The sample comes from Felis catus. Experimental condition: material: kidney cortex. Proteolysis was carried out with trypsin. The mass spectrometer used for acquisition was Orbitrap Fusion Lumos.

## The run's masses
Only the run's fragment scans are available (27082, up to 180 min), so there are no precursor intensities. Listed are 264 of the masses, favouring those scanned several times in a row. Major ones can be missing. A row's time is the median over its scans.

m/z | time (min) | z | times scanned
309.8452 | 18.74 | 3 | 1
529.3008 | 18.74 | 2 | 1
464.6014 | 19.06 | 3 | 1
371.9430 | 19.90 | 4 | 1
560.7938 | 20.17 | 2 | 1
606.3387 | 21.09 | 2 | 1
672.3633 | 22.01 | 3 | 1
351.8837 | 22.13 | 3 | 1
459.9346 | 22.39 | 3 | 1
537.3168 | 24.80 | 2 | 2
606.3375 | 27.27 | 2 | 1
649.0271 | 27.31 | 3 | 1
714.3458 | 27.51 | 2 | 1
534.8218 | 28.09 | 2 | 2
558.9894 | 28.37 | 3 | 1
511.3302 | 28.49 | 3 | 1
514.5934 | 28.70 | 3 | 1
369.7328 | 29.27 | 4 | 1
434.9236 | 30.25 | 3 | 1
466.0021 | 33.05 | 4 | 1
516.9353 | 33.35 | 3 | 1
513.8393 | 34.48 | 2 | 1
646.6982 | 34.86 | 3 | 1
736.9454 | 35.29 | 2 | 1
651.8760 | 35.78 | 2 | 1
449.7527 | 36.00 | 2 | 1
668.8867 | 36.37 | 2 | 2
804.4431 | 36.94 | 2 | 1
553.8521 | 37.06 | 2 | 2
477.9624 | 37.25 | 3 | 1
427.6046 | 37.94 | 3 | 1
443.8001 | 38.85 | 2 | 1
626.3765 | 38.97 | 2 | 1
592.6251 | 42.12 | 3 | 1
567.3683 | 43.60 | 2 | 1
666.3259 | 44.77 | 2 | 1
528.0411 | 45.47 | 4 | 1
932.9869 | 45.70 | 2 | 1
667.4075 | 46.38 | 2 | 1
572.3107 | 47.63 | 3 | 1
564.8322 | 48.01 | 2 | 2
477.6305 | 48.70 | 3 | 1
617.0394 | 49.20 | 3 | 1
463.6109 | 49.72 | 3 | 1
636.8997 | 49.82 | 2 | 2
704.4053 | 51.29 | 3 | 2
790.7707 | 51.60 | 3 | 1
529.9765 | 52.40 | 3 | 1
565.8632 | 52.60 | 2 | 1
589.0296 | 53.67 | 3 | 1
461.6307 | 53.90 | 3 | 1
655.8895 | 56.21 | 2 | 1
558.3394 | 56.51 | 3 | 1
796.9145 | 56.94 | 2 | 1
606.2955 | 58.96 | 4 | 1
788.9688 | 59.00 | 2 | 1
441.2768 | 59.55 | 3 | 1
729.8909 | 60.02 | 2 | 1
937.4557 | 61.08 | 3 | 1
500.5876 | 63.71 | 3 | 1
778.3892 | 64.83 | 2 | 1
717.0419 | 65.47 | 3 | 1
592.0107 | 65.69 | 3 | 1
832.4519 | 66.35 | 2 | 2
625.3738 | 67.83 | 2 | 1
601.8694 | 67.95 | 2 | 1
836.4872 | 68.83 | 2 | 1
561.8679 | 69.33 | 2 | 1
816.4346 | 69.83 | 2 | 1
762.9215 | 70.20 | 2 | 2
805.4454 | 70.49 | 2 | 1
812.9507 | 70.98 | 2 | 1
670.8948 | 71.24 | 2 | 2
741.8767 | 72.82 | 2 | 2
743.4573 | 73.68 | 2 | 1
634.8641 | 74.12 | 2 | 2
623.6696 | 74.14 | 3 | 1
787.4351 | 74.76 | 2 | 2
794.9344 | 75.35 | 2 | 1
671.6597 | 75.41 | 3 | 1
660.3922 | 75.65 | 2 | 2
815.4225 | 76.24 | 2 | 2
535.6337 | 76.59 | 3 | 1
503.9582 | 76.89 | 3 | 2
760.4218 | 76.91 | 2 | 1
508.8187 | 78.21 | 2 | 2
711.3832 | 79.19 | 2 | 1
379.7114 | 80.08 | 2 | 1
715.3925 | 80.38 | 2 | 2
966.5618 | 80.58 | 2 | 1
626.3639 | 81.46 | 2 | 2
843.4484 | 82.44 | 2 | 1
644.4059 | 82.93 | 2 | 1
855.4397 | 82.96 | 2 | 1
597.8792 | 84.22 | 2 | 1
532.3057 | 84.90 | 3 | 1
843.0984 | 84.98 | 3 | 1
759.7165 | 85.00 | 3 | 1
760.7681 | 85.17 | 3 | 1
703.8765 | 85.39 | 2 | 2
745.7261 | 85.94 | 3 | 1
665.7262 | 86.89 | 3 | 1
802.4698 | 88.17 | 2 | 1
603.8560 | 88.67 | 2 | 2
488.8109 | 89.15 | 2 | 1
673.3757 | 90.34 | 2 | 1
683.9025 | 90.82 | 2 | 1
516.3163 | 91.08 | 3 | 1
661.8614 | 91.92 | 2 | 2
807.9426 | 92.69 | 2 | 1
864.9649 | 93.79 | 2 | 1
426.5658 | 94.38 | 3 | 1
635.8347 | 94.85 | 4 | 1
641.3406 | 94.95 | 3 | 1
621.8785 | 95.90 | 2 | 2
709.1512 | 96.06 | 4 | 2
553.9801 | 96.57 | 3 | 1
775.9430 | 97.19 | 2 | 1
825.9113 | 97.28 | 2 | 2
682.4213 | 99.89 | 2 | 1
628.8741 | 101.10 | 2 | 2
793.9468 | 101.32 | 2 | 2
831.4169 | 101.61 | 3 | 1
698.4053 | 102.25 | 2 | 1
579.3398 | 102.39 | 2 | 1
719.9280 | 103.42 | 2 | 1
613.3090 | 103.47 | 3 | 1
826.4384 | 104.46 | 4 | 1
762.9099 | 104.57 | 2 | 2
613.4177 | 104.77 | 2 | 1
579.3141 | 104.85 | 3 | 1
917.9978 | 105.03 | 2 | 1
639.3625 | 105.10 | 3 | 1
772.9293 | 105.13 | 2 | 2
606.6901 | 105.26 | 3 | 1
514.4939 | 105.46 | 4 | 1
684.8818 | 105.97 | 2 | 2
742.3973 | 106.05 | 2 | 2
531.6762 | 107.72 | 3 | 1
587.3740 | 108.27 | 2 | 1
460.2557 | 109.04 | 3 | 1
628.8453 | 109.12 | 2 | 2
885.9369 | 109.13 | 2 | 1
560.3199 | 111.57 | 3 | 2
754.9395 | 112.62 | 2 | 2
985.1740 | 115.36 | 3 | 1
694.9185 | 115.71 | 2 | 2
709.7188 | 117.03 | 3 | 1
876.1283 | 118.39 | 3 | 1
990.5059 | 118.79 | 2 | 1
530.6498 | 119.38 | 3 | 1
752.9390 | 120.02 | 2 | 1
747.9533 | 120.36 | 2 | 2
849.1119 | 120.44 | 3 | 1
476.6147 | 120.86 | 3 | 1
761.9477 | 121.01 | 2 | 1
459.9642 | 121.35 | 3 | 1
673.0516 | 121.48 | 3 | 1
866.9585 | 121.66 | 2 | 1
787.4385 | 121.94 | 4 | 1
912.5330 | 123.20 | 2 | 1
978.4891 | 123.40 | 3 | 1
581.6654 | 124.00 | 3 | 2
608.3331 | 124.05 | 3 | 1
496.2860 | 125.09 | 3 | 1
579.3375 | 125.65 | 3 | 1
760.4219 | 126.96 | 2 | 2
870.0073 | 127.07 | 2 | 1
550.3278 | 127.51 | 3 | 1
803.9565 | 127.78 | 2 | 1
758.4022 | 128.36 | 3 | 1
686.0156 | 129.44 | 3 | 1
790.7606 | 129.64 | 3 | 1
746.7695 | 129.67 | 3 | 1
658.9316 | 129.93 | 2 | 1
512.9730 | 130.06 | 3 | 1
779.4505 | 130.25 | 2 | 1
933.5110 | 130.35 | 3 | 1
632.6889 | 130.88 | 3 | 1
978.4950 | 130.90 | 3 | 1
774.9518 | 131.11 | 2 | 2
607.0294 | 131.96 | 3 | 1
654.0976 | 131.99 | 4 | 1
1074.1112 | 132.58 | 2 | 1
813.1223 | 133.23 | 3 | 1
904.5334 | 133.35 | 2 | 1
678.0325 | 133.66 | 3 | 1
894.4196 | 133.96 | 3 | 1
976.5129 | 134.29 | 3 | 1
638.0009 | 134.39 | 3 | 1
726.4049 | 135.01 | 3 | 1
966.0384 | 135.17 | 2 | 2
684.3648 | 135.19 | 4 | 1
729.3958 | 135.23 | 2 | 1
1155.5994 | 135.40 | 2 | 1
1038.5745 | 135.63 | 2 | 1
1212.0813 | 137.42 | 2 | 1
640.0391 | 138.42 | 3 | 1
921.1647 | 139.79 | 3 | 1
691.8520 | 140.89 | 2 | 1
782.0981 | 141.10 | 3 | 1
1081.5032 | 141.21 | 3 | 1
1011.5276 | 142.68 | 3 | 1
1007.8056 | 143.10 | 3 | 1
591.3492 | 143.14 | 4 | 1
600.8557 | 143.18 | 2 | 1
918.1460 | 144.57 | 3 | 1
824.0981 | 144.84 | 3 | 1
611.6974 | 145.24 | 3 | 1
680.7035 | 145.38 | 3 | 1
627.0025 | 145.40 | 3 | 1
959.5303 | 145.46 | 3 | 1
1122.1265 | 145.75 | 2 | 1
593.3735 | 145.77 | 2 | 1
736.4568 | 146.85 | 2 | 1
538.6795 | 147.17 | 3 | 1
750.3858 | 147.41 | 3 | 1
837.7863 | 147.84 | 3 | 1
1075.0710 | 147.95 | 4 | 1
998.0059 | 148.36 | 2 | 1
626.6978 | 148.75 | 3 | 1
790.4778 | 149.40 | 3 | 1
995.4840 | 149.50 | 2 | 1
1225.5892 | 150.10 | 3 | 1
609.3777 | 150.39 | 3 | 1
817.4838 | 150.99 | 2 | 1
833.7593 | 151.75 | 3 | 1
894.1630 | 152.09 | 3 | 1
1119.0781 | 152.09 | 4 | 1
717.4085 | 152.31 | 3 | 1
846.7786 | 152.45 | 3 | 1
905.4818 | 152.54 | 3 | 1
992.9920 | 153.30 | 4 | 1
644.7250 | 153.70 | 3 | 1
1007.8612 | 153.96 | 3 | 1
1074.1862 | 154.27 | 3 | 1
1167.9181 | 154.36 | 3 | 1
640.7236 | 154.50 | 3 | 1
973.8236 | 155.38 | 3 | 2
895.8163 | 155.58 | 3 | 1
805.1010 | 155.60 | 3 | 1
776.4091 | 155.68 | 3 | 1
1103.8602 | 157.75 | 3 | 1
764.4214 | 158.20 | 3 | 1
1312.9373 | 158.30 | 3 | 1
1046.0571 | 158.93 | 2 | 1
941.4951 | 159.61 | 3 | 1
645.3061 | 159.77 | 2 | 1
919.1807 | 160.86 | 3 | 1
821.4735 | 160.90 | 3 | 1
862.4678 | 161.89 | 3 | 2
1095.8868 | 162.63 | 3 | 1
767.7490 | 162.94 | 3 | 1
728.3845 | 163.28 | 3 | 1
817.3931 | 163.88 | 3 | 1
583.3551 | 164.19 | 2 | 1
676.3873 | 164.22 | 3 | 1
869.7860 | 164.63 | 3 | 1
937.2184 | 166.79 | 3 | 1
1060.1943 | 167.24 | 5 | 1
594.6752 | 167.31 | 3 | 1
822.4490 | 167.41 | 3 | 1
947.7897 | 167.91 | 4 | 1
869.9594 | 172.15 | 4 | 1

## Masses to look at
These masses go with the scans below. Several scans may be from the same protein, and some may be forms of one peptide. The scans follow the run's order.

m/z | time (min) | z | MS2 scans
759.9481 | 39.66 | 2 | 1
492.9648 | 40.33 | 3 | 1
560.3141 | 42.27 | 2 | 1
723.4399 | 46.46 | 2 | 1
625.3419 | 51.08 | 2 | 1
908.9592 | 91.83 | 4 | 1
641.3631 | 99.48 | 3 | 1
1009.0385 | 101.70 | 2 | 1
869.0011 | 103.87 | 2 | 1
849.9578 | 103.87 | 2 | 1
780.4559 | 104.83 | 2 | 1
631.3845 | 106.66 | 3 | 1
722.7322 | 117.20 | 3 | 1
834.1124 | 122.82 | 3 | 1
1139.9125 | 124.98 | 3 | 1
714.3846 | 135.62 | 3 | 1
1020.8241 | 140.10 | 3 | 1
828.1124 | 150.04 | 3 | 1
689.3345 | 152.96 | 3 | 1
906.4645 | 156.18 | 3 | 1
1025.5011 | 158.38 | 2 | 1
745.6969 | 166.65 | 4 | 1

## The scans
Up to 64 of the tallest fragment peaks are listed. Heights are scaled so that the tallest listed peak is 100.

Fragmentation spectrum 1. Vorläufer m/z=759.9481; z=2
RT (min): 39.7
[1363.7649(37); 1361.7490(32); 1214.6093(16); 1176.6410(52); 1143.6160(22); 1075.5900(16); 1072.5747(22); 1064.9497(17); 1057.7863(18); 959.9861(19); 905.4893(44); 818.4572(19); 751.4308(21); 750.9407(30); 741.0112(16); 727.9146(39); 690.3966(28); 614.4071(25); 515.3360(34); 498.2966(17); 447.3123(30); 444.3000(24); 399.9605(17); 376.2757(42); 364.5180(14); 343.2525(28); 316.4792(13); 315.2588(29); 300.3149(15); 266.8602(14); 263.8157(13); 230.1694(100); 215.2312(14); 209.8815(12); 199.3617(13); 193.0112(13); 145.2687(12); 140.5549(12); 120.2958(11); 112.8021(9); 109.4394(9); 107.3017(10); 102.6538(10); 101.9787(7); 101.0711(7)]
Best match: [TMT6plex]-ITAVSQNEAK[TMT6plex], probability 99%
Source protein: Family with sequence similarity 169 member A (FAM169A, A0ABI7ZV73)
Fragment matches:
101.0711	imm(Q)
230.1694	cleaved tag
315.2588	a1
343.2525	b1
376.2757	y1
444.3000	b2
447.3123	y2
515.3360	b3
614.4071	b4
690.3966	y4
750.9407	parent-H2O++
751.4308	parent-NH3++
818.4572	y5
905.4893	y6
1072.5747	b8
1075.5900	y8
1143.6160	b9
1176.6410	y9

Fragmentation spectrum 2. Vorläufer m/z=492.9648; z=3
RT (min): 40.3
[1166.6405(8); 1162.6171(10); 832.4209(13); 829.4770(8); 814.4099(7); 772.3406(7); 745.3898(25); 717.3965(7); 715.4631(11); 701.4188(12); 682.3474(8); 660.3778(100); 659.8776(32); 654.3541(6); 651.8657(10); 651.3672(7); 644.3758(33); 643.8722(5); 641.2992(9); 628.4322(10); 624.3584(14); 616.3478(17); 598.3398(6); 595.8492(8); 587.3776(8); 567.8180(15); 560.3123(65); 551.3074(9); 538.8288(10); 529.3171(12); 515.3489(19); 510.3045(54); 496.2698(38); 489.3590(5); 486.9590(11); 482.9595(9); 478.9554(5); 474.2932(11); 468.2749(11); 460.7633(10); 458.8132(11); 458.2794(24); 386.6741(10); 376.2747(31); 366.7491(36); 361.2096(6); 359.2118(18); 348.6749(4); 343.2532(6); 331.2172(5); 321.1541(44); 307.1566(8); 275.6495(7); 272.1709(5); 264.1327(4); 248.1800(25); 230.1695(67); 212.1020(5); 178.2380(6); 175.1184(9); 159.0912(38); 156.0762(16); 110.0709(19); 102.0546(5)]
Best match: [TMT6plex]-LDASESLRK[TMT6plex], probability 99%
Source protein: Clathrin heavy chain (CLTC, A0ABI7Z5T9)
Fragment matches:
102.0546	imm(E)
230.1695	cleaved tag
343.2532	b1
366.7491	y4++
376.2747	y1
458.2794	b2
486.9590	parent-H2O+++
510.3045	y7++
515.3489	y2-NH3
529.3171	b3
551.3074	b8++
567.8180	y8++
598.3398	b4-H2O
616.3478	b4
628.4322	y3-NH3
715.4631	y4-NH3
717.3965	a5
745.3898	b5
814.4099	b6-H2O
832.4209	b6

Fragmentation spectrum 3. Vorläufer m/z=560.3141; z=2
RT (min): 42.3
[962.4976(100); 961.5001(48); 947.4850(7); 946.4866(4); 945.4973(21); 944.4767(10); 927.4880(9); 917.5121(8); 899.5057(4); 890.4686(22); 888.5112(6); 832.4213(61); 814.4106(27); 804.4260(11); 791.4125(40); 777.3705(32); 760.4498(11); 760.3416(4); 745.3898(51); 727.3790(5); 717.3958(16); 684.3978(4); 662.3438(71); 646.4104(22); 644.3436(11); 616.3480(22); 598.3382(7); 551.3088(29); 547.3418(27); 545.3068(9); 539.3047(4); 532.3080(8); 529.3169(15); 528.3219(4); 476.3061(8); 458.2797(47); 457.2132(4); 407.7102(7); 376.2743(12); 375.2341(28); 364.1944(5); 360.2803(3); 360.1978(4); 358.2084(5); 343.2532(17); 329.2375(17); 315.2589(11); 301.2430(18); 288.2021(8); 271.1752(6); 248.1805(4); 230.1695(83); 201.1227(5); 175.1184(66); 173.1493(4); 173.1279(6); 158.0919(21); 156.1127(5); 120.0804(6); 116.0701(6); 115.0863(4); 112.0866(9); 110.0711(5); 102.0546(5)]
Compared with scan 2, this peptide measures about 357.26 Da lighter. The peaks in common include that scan's b1, b2, b3, b4, b5 and b6.
Best match: [TMT6plex]-LDASESLR, probability 99%
Source protein: Clathrin heavy chain (CLTC, A0ABI7Z5T9)
Fragment matches:
102.0546	imm(E)
112.0866	imm(R-NH3)
158.0919	y1-NH3
173.1279	int. SL-CO
175.1184	y1
201.1227	int. SL
230.1695	cleaved tag
271.1752	y2-NH3
288.2021	y2
315.2589	a1
343.2532	b1
358.2084	y3-NH3
375.2341	y3
458.2797	b2
529.3169	b3
551.3088	parent-H2O++
598.3382	b4-H2O
616.3480	b4
662.3438	y6
717.3958	a5
727.3790	b5-H2O
745.3898	b5
760.3416	y7-NH3
777.3705	y7
804.4260	a6
814.4106	b6-H2O
832.4213	b6
917.5121	a7
927.4880	b7-H2O
945.4973	b7
Another precursor seems to contribute: [TMT6plex]-VFAVNQGR, charge 2, m/z 560.33; its peaks: y3 360.1978, b2 476.3061, b3 547.3418, y6 644.3436, b4 646.4104, b5 760.4498, y7 791.4125, b6 888.5112

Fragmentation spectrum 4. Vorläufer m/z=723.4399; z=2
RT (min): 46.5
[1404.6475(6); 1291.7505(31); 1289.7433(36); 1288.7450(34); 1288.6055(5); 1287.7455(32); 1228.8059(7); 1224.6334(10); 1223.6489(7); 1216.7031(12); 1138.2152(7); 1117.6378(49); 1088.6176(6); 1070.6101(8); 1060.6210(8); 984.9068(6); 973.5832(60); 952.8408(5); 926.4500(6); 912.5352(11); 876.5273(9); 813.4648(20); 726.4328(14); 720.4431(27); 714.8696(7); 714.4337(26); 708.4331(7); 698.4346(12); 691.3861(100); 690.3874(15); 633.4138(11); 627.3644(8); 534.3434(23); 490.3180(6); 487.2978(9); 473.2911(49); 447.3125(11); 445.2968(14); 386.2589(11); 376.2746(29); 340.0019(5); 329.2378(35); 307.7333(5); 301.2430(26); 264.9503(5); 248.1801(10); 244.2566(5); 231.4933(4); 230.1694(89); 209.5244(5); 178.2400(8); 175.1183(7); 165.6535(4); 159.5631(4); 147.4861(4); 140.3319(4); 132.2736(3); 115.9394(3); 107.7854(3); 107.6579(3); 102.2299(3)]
Best match: [TMT6plex]-VGSPGVSVSAK[TMT6plex], probability 99%
Source protein: PDZ domain-containing protein (AHNAK, A0ABI8ARC1)
Fragment matches:
230.1694	cleaved tag
301.2430	a1
329.2378	b1
376.2746	y1
386.2589	b2
445.2968	a3
447.3125	y2
473.2911	b3
487.2978	y8++
534.3434	y3
627.3644	b5
633.4138	y4
698.4346	a6
714.4337	parent-H2O++
720.4431	y5
726.4328	b6
813.4648	b7
876.5273	y7
912.5352	b8
973.5832	y8
1060.6210	y9
1070.6101	b10
1117.6378	y10

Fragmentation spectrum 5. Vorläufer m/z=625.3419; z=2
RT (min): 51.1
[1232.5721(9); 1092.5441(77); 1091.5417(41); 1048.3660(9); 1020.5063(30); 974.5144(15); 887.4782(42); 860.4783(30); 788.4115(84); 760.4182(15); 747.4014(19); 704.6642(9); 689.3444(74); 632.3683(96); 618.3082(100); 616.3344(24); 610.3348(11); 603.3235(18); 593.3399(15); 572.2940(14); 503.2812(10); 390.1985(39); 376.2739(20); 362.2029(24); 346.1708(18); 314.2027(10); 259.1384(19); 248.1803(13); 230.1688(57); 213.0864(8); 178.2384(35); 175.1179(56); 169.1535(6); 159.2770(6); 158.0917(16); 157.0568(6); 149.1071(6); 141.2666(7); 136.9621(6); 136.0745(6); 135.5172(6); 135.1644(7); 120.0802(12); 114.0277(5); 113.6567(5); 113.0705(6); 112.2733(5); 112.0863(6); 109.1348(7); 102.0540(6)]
Best match: [TMT6plex]-C[Carbamidomethyl]LDAVVSTR, probability 99%
Source protein: TATA-binding protein interacting (TIP20) domain-containing protein (CAND1, A0ABI7XIP5)
Fragment matches:
112.0863	imm(R-NH3)
158.0917	y1-NH3
175.1179	y1
230.1688	cleaved tag
259.1384	y2-NH3
346.1708	y3-NH3
362.2029	a1
390.1985	b1
503.2812	b2
616.3344	parent-H2O++
618.3082	b3
632.3683	y6
689.3444	b4
747.4014	y7
760.4182	a5
788.4115	b5
860.4783	y8
887.4782	b6
974.5144	b7

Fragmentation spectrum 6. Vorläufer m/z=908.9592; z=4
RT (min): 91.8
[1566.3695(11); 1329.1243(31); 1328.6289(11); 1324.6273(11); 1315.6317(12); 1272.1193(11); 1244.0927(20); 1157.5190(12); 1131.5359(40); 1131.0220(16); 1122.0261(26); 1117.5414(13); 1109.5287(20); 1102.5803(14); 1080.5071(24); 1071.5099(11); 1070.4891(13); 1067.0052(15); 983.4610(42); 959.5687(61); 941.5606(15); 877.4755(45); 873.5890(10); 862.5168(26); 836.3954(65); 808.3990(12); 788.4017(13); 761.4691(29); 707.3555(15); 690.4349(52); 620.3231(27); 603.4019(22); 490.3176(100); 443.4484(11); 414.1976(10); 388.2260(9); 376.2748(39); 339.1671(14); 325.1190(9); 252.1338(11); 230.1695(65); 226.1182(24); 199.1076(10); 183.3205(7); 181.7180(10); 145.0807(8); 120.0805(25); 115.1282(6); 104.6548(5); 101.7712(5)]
Best match: [TMT6plex]-FQDSEFSSSQGEDEK[TMT6plex]TPQTSPTASINK[TMT6plex], probability 99%
Source protein: Family with sequence similarity 169 member A (FAM169A, A0ABI7ZV73)
Fragment matches:
120.0805	imm(F)
199.1076	int. TP
226.1182	int. PQ
230.1695	cleaved tag
376.2748	y1
414.1976	int. PQTS
490.3176	y2
603.4019	y3
620.3231	b3
690.4349	y4
707.3555	b4
761.4691	y5
808.3990	a5
836.3954	b5
862.5168	y6
941.5606	y7-H2O
959.5687	y7
983.4610	b6
1070.4891	b7
1071.5099	b15-H2O++
1080.5071	b15++
1102.5803	y16++
1122.0261	b16-H2O++
1131.0220	b16++
1157.5190	b8
1328.6289	b20-H2O++
1329.1243	b20-NH3++

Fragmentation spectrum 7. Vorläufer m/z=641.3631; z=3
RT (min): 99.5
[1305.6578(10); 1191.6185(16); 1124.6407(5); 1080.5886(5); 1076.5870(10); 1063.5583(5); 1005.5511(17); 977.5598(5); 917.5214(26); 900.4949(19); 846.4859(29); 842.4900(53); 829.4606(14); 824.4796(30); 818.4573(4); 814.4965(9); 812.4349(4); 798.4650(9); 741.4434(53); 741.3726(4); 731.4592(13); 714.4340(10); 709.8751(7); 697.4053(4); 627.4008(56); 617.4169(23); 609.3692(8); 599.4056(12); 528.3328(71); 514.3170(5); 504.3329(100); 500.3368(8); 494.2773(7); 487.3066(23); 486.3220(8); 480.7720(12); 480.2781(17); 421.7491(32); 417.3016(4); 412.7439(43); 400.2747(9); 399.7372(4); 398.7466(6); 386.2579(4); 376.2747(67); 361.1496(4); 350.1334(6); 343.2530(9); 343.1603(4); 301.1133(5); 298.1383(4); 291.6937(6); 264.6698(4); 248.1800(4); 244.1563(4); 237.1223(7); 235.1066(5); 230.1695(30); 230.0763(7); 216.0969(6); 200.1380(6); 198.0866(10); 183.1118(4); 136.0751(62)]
Best match: [TMT6plex]-LGQVNTYADNLQK[TMT6plex], probability 99%
Source protein: Apolipoprotein A-IV (APOA4, M3W955)
Fragment matches:
136.0751	imm(Y)
198.0866	int. NT-H2O
216.0969	int. NT
230.0763	int. DN
230.1695	cleaved tag
235.1066	int. YA
244.1563	y2-NH3++
301.1133	int. ADN
343.1603	int. DNL
343.2530	b1
350.1334	int. YAD
376.2747	y1
400.2747	b2
486.3220	y2-H2O
487.3066	y2-NH3
500.3368	a3
504.3329	y2
528.3328	b3
599.4056	y3-H2O
617.4169	y3
627.4008	b4
714.4340	y4-NH3
731.4592	y4
741.4434	b5
814.4965	a6
824.4796	b6-H2O
829.4606	y5-NH3
842.4900	b6
846.4859	y5
900.4949	y6-NH3
917.5214	y6
977.5598	a7
1005.5511	b7
1063.5583	y7-NH3
1076.5870	b8
1080.5886	y7
1191.6185	b9
1305.6578	b10

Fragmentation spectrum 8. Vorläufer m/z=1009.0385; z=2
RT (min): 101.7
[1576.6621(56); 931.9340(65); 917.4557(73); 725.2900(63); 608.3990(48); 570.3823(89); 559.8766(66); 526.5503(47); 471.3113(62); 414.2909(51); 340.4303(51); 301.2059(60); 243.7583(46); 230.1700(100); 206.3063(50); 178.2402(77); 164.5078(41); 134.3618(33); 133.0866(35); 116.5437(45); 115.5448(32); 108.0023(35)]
Best match: [TMT6plex]-AIGVLTSGGDAQGMNAAVR, probability 90%
Source protein: ATP-dependent 6-phosphofructokinase (PFKP, A0ABI7YTJ9)
Fragment matches:
230.1700	cleaved tag
301.2059	b1
414.2909	b2
471.3113	b3
570.3823	b4
917.4557	y9

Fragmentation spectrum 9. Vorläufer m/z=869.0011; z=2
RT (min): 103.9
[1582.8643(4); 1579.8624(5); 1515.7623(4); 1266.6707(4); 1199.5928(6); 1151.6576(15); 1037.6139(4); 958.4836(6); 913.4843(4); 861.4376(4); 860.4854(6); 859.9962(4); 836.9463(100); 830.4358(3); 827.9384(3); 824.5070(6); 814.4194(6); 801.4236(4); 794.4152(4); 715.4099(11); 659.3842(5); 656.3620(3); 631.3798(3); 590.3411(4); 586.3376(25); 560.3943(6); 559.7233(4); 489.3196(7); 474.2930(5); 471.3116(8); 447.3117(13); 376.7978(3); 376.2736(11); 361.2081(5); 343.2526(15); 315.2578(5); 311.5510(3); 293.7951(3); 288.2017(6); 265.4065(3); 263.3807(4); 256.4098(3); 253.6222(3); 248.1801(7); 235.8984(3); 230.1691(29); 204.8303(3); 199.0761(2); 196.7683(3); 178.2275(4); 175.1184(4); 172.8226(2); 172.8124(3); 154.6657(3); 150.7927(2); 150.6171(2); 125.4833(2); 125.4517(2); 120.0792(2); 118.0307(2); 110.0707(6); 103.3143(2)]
Best match: unknown

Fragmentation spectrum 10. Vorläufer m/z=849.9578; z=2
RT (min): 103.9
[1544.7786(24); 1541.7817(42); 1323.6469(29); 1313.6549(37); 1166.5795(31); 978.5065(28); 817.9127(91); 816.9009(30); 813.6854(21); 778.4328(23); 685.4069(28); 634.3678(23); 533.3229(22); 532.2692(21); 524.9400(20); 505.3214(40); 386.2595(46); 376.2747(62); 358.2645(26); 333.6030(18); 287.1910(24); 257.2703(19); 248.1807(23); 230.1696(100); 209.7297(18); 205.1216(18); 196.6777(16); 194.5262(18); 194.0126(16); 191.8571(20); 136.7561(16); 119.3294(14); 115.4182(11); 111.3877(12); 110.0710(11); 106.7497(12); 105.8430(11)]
Best match: [TMT6plex]-GVFTSGTWEEK[TMT6plex], probability 99%
Source protein: Rab3 GTPase-activating protein catalytic subunit (RAB3GAP1, A0ABI7YCG6)
Fragment matches:
230.1696	cleaved tag
287.1910	b1
358.2645	a2
376.2747	y1
386.2595	b2
505.3214	y2
533.3229	b3
634.3678	b4
778.4328	b6
978.5065	y6
1166.5795	y8
1313.6549	y9
1323.6469	b10

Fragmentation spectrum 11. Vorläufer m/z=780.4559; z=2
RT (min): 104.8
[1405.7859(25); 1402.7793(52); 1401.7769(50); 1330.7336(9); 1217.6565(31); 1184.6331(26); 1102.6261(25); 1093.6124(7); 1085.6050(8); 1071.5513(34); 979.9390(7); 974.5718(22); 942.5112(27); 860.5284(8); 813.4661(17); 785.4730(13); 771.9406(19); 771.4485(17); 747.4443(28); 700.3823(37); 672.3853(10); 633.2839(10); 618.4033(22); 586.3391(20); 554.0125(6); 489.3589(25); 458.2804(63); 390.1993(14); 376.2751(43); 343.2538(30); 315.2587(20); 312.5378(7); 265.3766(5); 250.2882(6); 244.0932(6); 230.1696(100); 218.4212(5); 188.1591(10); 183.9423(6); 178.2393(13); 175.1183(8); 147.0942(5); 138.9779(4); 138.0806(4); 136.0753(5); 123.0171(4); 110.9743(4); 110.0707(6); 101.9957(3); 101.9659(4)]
Best match: [TMT6plex]-IDQNIEELK[TMT6plex], probability 99%
Source protein: Apolipoprotein A-IV (APOA4, M3W955)
Fragment matches:
230.1696	cleaved tag
244.0932	int. DQ
315.2587	a1
343.2538	b1
376.2751	y1
458.2804	b2
489.3589	y2
586.3391	b3
618.4033	y3
672.3853	a4
700.3823	b4
747.4443	y4
771.4485	parent-H2O++
771.9406	parent-NH3++
785.4730	a5
813.4661	b5
860.5284	y5
942.5112	b6
974.5718	y6
1071.5513	b7
1085.6050	y7-NH3
1102.6261	y7
1184.6331	b8
1217.6565	y8

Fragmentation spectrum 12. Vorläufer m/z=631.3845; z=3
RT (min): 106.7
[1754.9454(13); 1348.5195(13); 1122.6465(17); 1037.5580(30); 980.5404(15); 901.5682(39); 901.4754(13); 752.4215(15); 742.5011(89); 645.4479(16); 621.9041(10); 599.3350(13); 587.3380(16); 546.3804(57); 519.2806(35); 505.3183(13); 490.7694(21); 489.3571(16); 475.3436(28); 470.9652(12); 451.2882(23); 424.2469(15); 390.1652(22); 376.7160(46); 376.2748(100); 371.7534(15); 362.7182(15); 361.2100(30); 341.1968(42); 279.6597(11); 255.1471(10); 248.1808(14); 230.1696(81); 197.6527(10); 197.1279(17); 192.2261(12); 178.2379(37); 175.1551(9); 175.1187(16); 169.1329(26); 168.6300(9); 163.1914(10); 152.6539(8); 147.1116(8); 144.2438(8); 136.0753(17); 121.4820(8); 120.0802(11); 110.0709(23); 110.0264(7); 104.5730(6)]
Best match: [TMT6plex]-GHSLGALDGIPVAVK[TMT6plex], probability 99%
Source protein: Glutamyl-tRNA(Gln) amidotransferase subunit A, mitochondrial (QRSL1, A0ABI7VV37)
Fragment matches:
110.0709	imm(H)
169.1329	int. PV-CO
197.1279	int. PV
230.1696	cleaved tag
341.1968	b5++
371.7534	y5++
376.2748	y1
376.7160	b6++
424.2469	b2
475.3436	y2
490.7694	b8++
505.3183	y8-H2O++
519.2806	b9++
546.3804	y3
645.4479	y4
742.5011	y5
752.4215	b6
980.5404	b8
1037.5580	b9

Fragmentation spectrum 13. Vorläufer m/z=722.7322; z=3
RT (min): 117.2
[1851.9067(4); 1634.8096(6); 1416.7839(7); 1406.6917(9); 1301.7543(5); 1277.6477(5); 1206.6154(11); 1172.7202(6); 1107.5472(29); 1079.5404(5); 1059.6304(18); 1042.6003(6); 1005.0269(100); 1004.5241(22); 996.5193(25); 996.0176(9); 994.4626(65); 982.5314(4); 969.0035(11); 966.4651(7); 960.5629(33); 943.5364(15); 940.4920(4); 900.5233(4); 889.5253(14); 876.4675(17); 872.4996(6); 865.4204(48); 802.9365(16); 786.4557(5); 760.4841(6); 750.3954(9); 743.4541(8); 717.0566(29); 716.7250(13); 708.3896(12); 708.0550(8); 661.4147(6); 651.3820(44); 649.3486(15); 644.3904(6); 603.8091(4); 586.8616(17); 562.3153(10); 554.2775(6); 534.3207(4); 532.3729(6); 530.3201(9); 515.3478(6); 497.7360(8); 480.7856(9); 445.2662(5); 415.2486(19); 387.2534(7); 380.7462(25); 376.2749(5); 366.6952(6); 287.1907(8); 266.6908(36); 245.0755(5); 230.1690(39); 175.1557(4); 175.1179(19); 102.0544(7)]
Best match: [TMT6plex]-GQFSTDELVAEVEK[TMT6plex]R, probability 99%
Source protein: Clathrin heavy chain (CLTC, A0ABI7Z5T9)
Fragment matches:
102.0544	imm(E)
175.1179	y1
230.1690	cleaved tag
245.0755	int. DE
266.6908	y2++
287.1907	b1
380.7462	y4++
387.2534	a2
415.2486	b2
445.2662	y5++
480.7856	y6++
515.3478	y2-NH3
530.3201	y7++
532.3729	y2
534.3207	a3
562.3153	b3
586.8616	y8++
644.3904	y3-NH3
649.3486	b4
651.3820	y9++
661.4147	y3
716.7250	parent-H2O+++
717.0566	parent-NH3+++
743.4541	y4-NH3
750.3954	b5
760.4841	y4
802.9365	y12++
865.4204	b6
872.4996	y5-NH3
876.4675	y13++
889.5253	y5
940.4920	y14++
943.5364	y6-NH3
960.5629	y6
966.4651	a7
994.4626	b7
1042.6003	y7-NH3
1059.6304	y7
1107.5472	b8
1172.7202	y8
1206.6154	b9
1277.6477	b10
1301.7543	y9
1406.6917	b11
1416.7839	y10
1634.8096	b13

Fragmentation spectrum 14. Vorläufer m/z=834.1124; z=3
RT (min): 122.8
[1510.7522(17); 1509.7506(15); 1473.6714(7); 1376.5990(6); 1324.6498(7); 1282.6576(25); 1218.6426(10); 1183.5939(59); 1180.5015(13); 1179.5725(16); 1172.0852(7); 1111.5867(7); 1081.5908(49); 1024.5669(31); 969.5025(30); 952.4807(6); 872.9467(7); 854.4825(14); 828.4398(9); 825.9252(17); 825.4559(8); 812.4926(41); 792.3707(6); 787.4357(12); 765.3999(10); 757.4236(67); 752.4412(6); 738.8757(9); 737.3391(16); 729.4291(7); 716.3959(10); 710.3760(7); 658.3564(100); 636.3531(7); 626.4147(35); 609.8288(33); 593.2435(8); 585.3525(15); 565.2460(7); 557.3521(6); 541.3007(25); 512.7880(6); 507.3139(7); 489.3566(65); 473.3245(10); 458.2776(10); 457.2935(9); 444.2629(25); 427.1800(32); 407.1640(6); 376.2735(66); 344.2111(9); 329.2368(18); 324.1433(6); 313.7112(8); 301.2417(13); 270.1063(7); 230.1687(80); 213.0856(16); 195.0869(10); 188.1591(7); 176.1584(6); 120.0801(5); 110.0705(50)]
Best match: [TMT6plex]-VDVDVPDVDVHGPDWHLK[TMT6plex], probability 99%
Source protein: PDZ domain-containing protein (AHNAK, A0ABI8ARC1)
Fragment matches:
110.0705	imm(H)
195.0869	int. HG
213.0856	int. PD
230.1687	cleaved tag
270.1063	int. GPD
301.2417	a1
313.7112	y3++
324.1433	int. WH
329.2368	b1
376.2735	y1
407.1640	int. HGPD
427.1800	int. DVPD
444.2629	b2
489.3566	y2
512.7880	y6++
541.3007	y7++
609.8288	y8++
626.4147	y3
658.3564	b4
729.4291	a5
738.8757	b12++
757.4236	b5
812.4926	y4
828.4398	parent-NH3+++
854.4825	b6
969.5025	b7
1024.5669	y6
1081.5908	y7
1183.5939	b9
1218.6426	y8
1282.6576	b10

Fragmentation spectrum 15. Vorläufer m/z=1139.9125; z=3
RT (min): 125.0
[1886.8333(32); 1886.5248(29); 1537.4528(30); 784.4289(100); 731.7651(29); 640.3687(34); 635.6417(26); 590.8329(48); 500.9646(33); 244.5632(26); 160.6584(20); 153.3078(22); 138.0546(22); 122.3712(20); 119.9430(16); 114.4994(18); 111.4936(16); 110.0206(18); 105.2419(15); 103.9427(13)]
Best match: [TMT6plex]-K[TMT6plex]YSDVEVPASVTGYSFASDGDPGTGSPLR, probability 60%
Source protein: Class II aldolase/adducin N-terminal domain-containing protein (ADD1, A0ABI7ZW12), if the peptide is right
Fragment matches:
590.8329	b6++
640.3687	b7++
784.4289	y8

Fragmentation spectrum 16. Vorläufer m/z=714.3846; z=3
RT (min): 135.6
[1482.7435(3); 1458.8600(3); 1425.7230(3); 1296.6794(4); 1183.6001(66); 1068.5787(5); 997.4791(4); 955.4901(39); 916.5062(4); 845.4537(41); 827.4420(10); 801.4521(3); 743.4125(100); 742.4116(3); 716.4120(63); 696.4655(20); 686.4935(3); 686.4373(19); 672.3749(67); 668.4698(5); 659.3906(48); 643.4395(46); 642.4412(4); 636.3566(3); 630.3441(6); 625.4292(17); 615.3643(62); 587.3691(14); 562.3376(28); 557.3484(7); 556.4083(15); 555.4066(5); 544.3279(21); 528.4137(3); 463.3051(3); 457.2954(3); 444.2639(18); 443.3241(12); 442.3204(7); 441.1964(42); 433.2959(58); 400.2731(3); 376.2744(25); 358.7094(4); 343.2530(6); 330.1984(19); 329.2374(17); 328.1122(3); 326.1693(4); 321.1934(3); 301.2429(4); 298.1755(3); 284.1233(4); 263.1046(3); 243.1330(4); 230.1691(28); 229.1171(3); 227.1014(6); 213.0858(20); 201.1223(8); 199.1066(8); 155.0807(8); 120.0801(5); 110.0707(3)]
Best match: [TMT6plex]-VDIDAPDLDIEGPEGK[TMT6plex], probability 99%
Source protein: PDZ domain-containing protein (AHNAK, A0ABI8ARC1)
Fragment matches:
155.0807	int. GP
199.1066	int. PE-CO
201.1223	int. DI-CO
213.0858	int. PD
227.1014	int. PE
229.1171	int. DI
230.1691	cleaved tag
243.1330	int. IE
284.1233	int. DAP
301.2429	a1
321.1934	y4-H2O++
326.1693	int. PDL
329.2374	b1
330.1984	y4++
358.7094	y5++
376.2744	y1
433.2959	y2
441.1964	int. PDLD
444.2639	b2
544.3279	y3-H2O
557.3484	b3
562.3376	y3
659.3906	y4
672.3749	b4
716.4120	y5
743.4125	b5
827.4420	y6-H2O
845.4537	y6
955.4901	b7
1068.5787	b8
1183.6001	b9
1296.6794	b10
1425.7230	b11
1482.7435	b12

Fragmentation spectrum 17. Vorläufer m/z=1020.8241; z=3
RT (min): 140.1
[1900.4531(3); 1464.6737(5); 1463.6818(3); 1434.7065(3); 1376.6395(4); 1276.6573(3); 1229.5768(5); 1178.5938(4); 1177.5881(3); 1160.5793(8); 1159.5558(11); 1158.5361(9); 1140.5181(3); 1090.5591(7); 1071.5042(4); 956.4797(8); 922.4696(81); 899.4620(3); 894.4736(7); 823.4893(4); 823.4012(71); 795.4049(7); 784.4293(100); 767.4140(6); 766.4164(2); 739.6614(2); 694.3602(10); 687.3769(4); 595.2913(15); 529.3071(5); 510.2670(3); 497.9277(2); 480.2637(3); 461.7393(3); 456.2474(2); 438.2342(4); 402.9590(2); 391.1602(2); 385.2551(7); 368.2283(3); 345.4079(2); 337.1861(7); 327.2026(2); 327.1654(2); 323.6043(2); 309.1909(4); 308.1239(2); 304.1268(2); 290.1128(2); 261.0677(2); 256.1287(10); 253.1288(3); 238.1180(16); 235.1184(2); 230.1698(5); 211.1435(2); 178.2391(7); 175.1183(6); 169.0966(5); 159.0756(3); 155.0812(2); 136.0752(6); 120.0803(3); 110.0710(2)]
Best match: [TMT6plex]-YSDVEVPASVTGYSFASDGDPGTGSPLR, probability 99%
Source protein: Class II aldolase/adducin N-terminal domain-containing protein (ADD1, A0ABI7ZW12)
Fragment matches:
120.0803	imm(F)
136.0752	imm(Y)
155.0812	int. PG
159.0756	int. AS
169.0966	int. PA
175.1183	y1
211.1435	int. PL
230.1698	cleaved tag
238.1180	int. PAS-H2O
256.1287	int. PAS
290.1128	int. GYS-H2O
308.1239	int. GYS
368.2283	y3-NH3
385.2551	y3
456.2474	int. PASVT
480.2637	b2
529.3071	y5
595.2913	b3
687.3769	y7
694.3602	b4
766.4164	y8-H2O
784.4293	y8
795.4049	a5
823.4012	b5
894.4736	a6
899.4620	y9
922.4696	b6
956.4797	y10
1071.5042	y11
1090.5591	b8
1140.5181	y12-H2O
1158.5361	y12
1177.5881	b9
1229.5768	y13
1276.6573	b10
1376.6395	y14
1463.6818	y15
1464.6737	y15 isotope

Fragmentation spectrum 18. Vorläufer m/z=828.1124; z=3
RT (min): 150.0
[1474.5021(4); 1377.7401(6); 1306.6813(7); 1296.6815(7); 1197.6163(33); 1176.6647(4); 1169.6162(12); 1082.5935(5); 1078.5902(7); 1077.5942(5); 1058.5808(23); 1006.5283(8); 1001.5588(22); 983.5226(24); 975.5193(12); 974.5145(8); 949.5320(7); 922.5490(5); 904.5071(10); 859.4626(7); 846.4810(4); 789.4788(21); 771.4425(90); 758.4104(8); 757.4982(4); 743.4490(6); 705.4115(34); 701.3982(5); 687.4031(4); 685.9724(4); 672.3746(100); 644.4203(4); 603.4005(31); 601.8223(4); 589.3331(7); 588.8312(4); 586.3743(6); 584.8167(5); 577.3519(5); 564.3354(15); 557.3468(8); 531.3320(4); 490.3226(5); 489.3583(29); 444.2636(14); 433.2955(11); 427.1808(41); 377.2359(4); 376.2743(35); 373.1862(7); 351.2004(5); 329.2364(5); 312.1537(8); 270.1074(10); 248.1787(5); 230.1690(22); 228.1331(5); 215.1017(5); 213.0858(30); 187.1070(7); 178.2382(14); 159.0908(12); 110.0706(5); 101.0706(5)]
Best match: [TMT6plex]-VDIDVPDVDVQGPDWNLK[TMT6plex], probability 99%
Source protein: PDZ domain-containing protein (AHNAK, A0ABI8ARC1)
Fragment matches:
101.0706	imm(Q)
159.0908	imm(W)
187.1070	int. DV-CO
213.0858	int. PD
215.1017	int. DV
228.1331	int. VQ
230.1690	cleaved tag
270.1074	int. GPD
312.1537	int. DVP
329.2364	b1
376.2743	y1
427.1808	int. DVPD
444.2636	b2
489.3583	y2
557.3468	b3
584.8167	y8-H2O++
586.3743	y3-NH3
603.4005	y3
672.3746	b4
743.4490	a5
771.4425	b5
789.4788	y4
904.5071	y5
983.5226	b7
1001.5588	y6
1058.5808	y7
1082.5935	b8
1169.6162	y8-NH3
1197.6163	b9
1296.6815	b10
Another precursor seems to contribute: [TMT6plex]-FLSQPFQVAEVFTGHMGK[TMT6plex], charge 3, m/z 827.78; its peaks: y2 433.2955, b2 490.3226, y3 564.3354, b3 577.3519, y4 701.3982, b4 705.4115, y5 758.4104, y6 859.4626, b6 949.5320, y7 1006.5283, b7 1077.5942, b8 1176.6647

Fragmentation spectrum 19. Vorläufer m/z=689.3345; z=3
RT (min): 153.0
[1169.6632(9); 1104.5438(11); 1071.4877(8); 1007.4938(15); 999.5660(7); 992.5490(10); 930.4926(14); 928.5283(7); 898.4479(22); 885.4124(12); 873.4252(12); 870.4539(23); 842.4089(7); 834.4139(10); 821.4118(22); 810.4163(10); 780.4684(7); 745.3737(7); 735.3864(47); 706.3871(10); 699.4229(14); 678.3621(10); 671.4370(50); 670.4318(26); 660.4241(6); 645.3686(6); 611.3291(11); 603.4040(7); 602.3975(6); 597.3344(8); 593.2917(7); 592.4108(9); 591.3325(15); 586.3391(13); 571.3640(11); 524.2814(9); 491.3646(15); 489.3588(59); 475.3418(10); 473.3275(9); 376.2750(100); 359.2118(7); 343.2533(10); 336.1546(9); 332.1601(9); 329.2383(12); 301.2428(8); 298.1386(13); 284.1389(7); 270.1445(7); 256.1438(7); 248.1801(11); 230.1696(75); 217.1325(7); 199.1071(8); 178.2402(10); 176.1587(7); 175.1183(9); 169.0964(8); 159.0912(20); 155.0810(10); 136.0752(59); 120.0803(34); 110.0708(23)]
Best match: [TMT6plex]-VFDSGYPWDM[Oxidation]VFTTR, probability 99%
Source protein: Dimethylaniline monooxygenase [N-oxide-forming] (FMO1, A0ABI7WAA9)
Fragment matches:
120.0803	imm(F)
136.0752	imm(Y)
159.0912	imm(W)
175.1183	y1
230.1696	cleaved tag
301.2428	a1
329.2383	b1
524.2814	y4
591.3325	b3
678.3621	b4
706.3871	y6-CH4SO
735.3864	b5
821.4118	y7-CH4SO
870.4539	a6
885.4124	y7
898.4479	b6
1007.4938	y8-CH4SO
1071.4877	y8
1104.5438	y9-CH4SO

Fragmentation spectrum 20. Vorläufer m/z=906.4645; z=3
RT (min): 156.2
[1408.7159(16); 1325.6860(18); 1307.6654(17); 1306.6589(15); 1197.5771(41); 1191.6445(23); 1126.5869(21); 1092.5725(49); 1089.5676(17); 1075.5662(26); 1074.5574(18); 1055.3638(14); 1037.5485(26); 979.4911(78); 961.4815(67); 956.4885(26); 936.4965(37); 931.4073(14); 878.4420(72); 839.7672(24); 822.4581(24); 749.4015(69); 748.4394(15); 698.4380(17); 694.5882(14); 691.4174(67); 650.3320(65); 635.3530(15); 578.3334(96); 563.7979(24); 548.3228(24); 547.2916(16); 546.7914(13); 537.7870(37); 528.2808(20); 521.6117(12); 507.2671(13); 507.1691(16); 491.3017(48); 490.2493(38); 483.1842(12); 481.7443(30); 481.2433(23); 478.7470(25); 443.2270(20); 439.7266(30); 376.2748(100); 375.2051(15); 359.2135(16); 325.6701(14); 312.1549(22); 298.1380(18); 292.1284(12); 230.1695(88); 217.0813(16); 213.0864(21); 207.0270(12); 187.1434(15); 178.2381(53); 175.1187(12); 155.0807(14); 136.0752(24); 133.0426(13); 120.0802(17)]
Best match: [TMT6plex]-EYQVETIVDTLC[Carbamidomethyl]TNMLSDK[TMT6plex], probability 99%
Source protein: TATA-binding protein interacting (TIP20) domain-containing protein (CAND1, A0ABI7XIP5)
Fragment matches:
133.0426	imm(C(cam))
136.0752	imm(Y)
217.0813	int. DT
230.1695	cleaved tag
292.1284	int. YQ
359.2135	b1
376.2748	y1
491.3017	y2
507.1691	int. C[Carbamidomethyl]TNM
578.3334	y3
650.3320	b3
691.4174	y4
749.4015	b4
822.4581	y5
878.4420	b5
936.4965	y6
961.4815	b6-H2O
979.4911	b6
1037.5485	y7
1074.5574	b7-H2O
1092.5725	b7
1191.6445	b8
1197.5771	y8
1306.6589	b9
1307.6654	b9 isotope

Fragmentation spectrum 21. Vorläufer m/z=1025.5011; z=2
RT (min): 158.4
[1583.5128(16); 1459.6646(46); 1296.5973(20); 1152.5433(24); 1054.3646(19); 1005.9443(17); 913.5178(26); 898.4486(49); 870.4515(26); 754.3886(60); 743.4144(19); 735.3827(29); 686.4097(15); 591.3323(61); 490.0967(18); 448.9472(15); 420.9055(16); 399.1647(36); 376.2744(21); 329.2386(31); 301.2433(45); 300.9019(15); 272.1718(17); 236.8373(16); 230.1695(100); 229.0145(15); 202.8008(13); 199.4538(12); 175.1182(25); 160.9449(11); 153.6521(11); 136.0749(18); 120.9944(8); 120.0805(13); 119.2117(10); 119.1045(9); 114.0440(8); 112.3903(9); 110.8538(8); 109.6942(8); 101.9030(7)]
Relative to scan 19, this peptide measures about 15.99 Da lighter. Recurring here: scan 19's b1, b3, b5, b6 and y1.
Best match: [TMT6plex]-VFDSGYPWDMVFTTR, probability 90%
Source protein: Dimethylaniline monooxygenase [N-oxide-forming] (FMO1, A0ABI7WAA9)
Fragment matches:
120.0805	imm(F)
136.0749	imm(Y)
175.1182	y1
230.1695	cleaved tag
301.2433	a1
329.2386	b1
399.1647	int. PWD
591.3323	b3
735.3827	b5
754.3886	y6
870.4515	a6
898.4486	b6
1152.5433	y9
1296.5973	b9
1459.6646	y12

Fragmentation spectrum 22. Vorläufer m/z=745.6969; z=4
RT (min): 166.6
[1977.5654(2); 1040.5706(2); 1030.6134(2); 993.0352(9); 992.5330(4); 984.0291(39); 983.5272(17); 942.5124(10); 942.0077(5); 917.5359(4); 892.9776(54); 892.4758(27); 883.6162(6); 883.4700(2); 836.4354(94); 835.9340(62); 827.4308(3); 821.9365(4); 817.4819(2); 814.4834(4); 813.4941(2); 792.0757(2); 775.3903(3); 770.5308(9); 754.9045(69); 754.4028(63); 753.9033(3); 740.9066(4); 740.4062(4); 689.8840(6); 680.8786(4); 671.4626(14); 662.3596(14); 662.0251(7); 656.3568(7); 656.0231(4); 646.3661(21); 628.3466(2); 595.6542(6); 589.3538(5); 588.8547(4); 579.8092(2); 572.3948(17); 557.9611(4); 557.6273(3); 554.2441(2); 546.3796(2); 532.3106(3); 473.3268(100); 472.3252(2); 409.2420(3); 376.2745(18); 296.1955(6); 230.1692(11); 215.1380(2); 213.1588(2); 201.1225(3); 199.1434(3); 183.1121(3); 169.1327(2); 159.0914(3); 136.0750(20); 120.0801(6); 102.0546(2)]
Best match: [TMT6plex]-K[TMT6plex]DDFVLDSEYLVTLLVVVPK[TMT6plex], probability 99%
Source protein: V-type proton ATPase subunit C (ATP6V1C1, A0ABI7Y5Y2)
Fragment matches:
102.0546	imm(E)
120.0801	imm(F)
136.0750	imm(Y)
183.1121	int. VT-H2O
199.1434	int. VV
201.1225	int. VT
213.1588	int. VL
215.1380	int. TL
230.1692	cleaved tag
296.1955	int. VVP
376.2745	y1
409.2420	b3++
473.3268	y2
532.3106	b5++
572.3948	y3
588.8547	b6++
589.3538	b6++ isotope
646.3661	b7++
671.4626	y4
680.8786	b8-H2O++
689.8840	b8++
754.4028	b9++
754.9045	b9++ isotope
770.5308	y5
817.4819	b3
835.9340	b10++
836.4354	b10++ isotope
883.4700	b11-H2O++
883.6162	y6
892.4758	b11++
892.9776	b11++ isotope
942.0077	b12++
942.5124	b12++ isotope
983.5272	b13-H2O++
984.0291	b13-NH3++
992.5330	b13++
1040.5706	b14-NH3++

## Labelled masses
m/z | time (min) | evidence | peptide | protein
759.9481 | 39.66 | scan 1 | [TMT6plex]-ITAVSQNEAK[TMT6plex] | FAM169A
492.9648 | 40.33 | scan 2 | [TMT6plex]-LDASESLRK[TMT6plex] | CLTC
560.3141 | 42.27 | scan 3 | [TMT6plex]-LDASESLR | CLTC
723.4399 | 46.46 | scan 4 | [TMT6plex]-VGSPGVSVSAK[TMT6plex] | AHNAK
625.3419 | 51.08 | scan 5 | [TMT6plex]-C[Carbamidomethyl]LDAVVSTR | CAND1
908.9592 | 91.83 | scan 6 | [TMT6plex]-FQDSEFSSSQGEDEK[TMT6plex]TPQTSPTASINK[TMT6plex] | FAM169A
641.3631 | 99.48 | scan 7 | [TMT6plex]-LGQVNTYADNLQK[TMT6plex] | APOA4
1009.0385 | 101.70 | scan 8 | [TMT6plex]-AIGVLTSGGDAQGMNAAVR | PFKP
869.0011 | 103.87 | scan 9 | unknown | -
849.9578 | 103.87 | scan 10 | [TMT6plex]-GVFTSGTWEEK[TMT6plex] | RAB3GAP1
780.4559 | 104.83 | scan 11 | [TMT6plex]-IDQNIEELK[TMT6plex] | APOA4
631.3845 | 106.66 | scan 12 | [TMT6plex]-GHSLGALDGIPVAVK[TMT6plex] | QRSL1
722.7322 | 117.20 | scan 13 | [TMT6plex]-GQFSTDELVAEVEK[TMT6plex]R | CLTC
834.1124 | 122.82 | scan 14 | [TMT6plex]-VDVDVPDVDVHGPDWHLK[TMT6plex] | AHNAK
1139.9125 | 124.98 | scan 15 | [TMT6plex]-K[TMT6plex]YSDVEVPASVTGYSFASDGDPGTGSPLR (uncertain) | ADD1, if the peptide is right
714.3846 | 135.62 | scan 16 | [TMT6plex]-VDIDAPDLDIEGPEGK[TMT6plex] | AHNAK
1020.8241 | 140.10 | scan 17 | [TMT6plex]-YSDVEVPASVTGYSFASDGDPGTGSPLR | ADD1
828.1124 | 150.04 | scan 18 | [TMT6plex]-VDIDVPDVDVQGPDWNLK[TMT6plex] | AHNAK
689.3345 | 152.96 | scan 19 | [TMT6plex]-VFDSGYPWDM[Oxidation]VFTTR | FMO1
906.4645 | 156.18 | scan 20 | [TMT6plex]-EYQVETIVDTLC[Carbamidomethyl]TNMLSDK[TMT6plex] | CAND1
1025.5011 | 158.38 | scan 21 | [TMT6plex]-VFDSGYPWDMVFTTR | FMO1
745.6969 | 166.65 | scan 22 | [TMT6plex]-K[TMT6plex]DDFVLDSEYLVTLLVVVPK[TMT6plex] | ATP6V1C1

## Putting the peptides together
- Scans 1 and 6: 2 peptides of Family with sequence similarity 169 member A (FAM169A, A0ABI7ZV73). These scans cover residues 295-304 and 372-398 of its 700 residues.
- Scans 2, 3 and 13: 3 peptides of Clathrin heavy chain (CLTC, A0ABI7Z5T9). These scans cover residues 838-852 and 1620-1628 of its 1682 residues.
- Scans 4, 14, 16 and 18: 4 peptides of PDZ domain-containing protein (AHNAK, A0ABI8ARC1). These scans cover residues 255-265, 1234-1251, 1746-1761 and 2863-2880 of its 5751 residues.
- Scans 5 and 20: 2 peptides of TATA-binding protein interacting (TIP20) domain-containing protein (CAND1, A0ABI7XIP5). These scans cover residues 81-99 and 356-364 of its 1230 residues.
- Scans 7 and 11: 2 peptides of Apolipoprotein A-IV (APOA4, M3W955). These scans cover residues 66-78 and 190-198 of its 382 residues.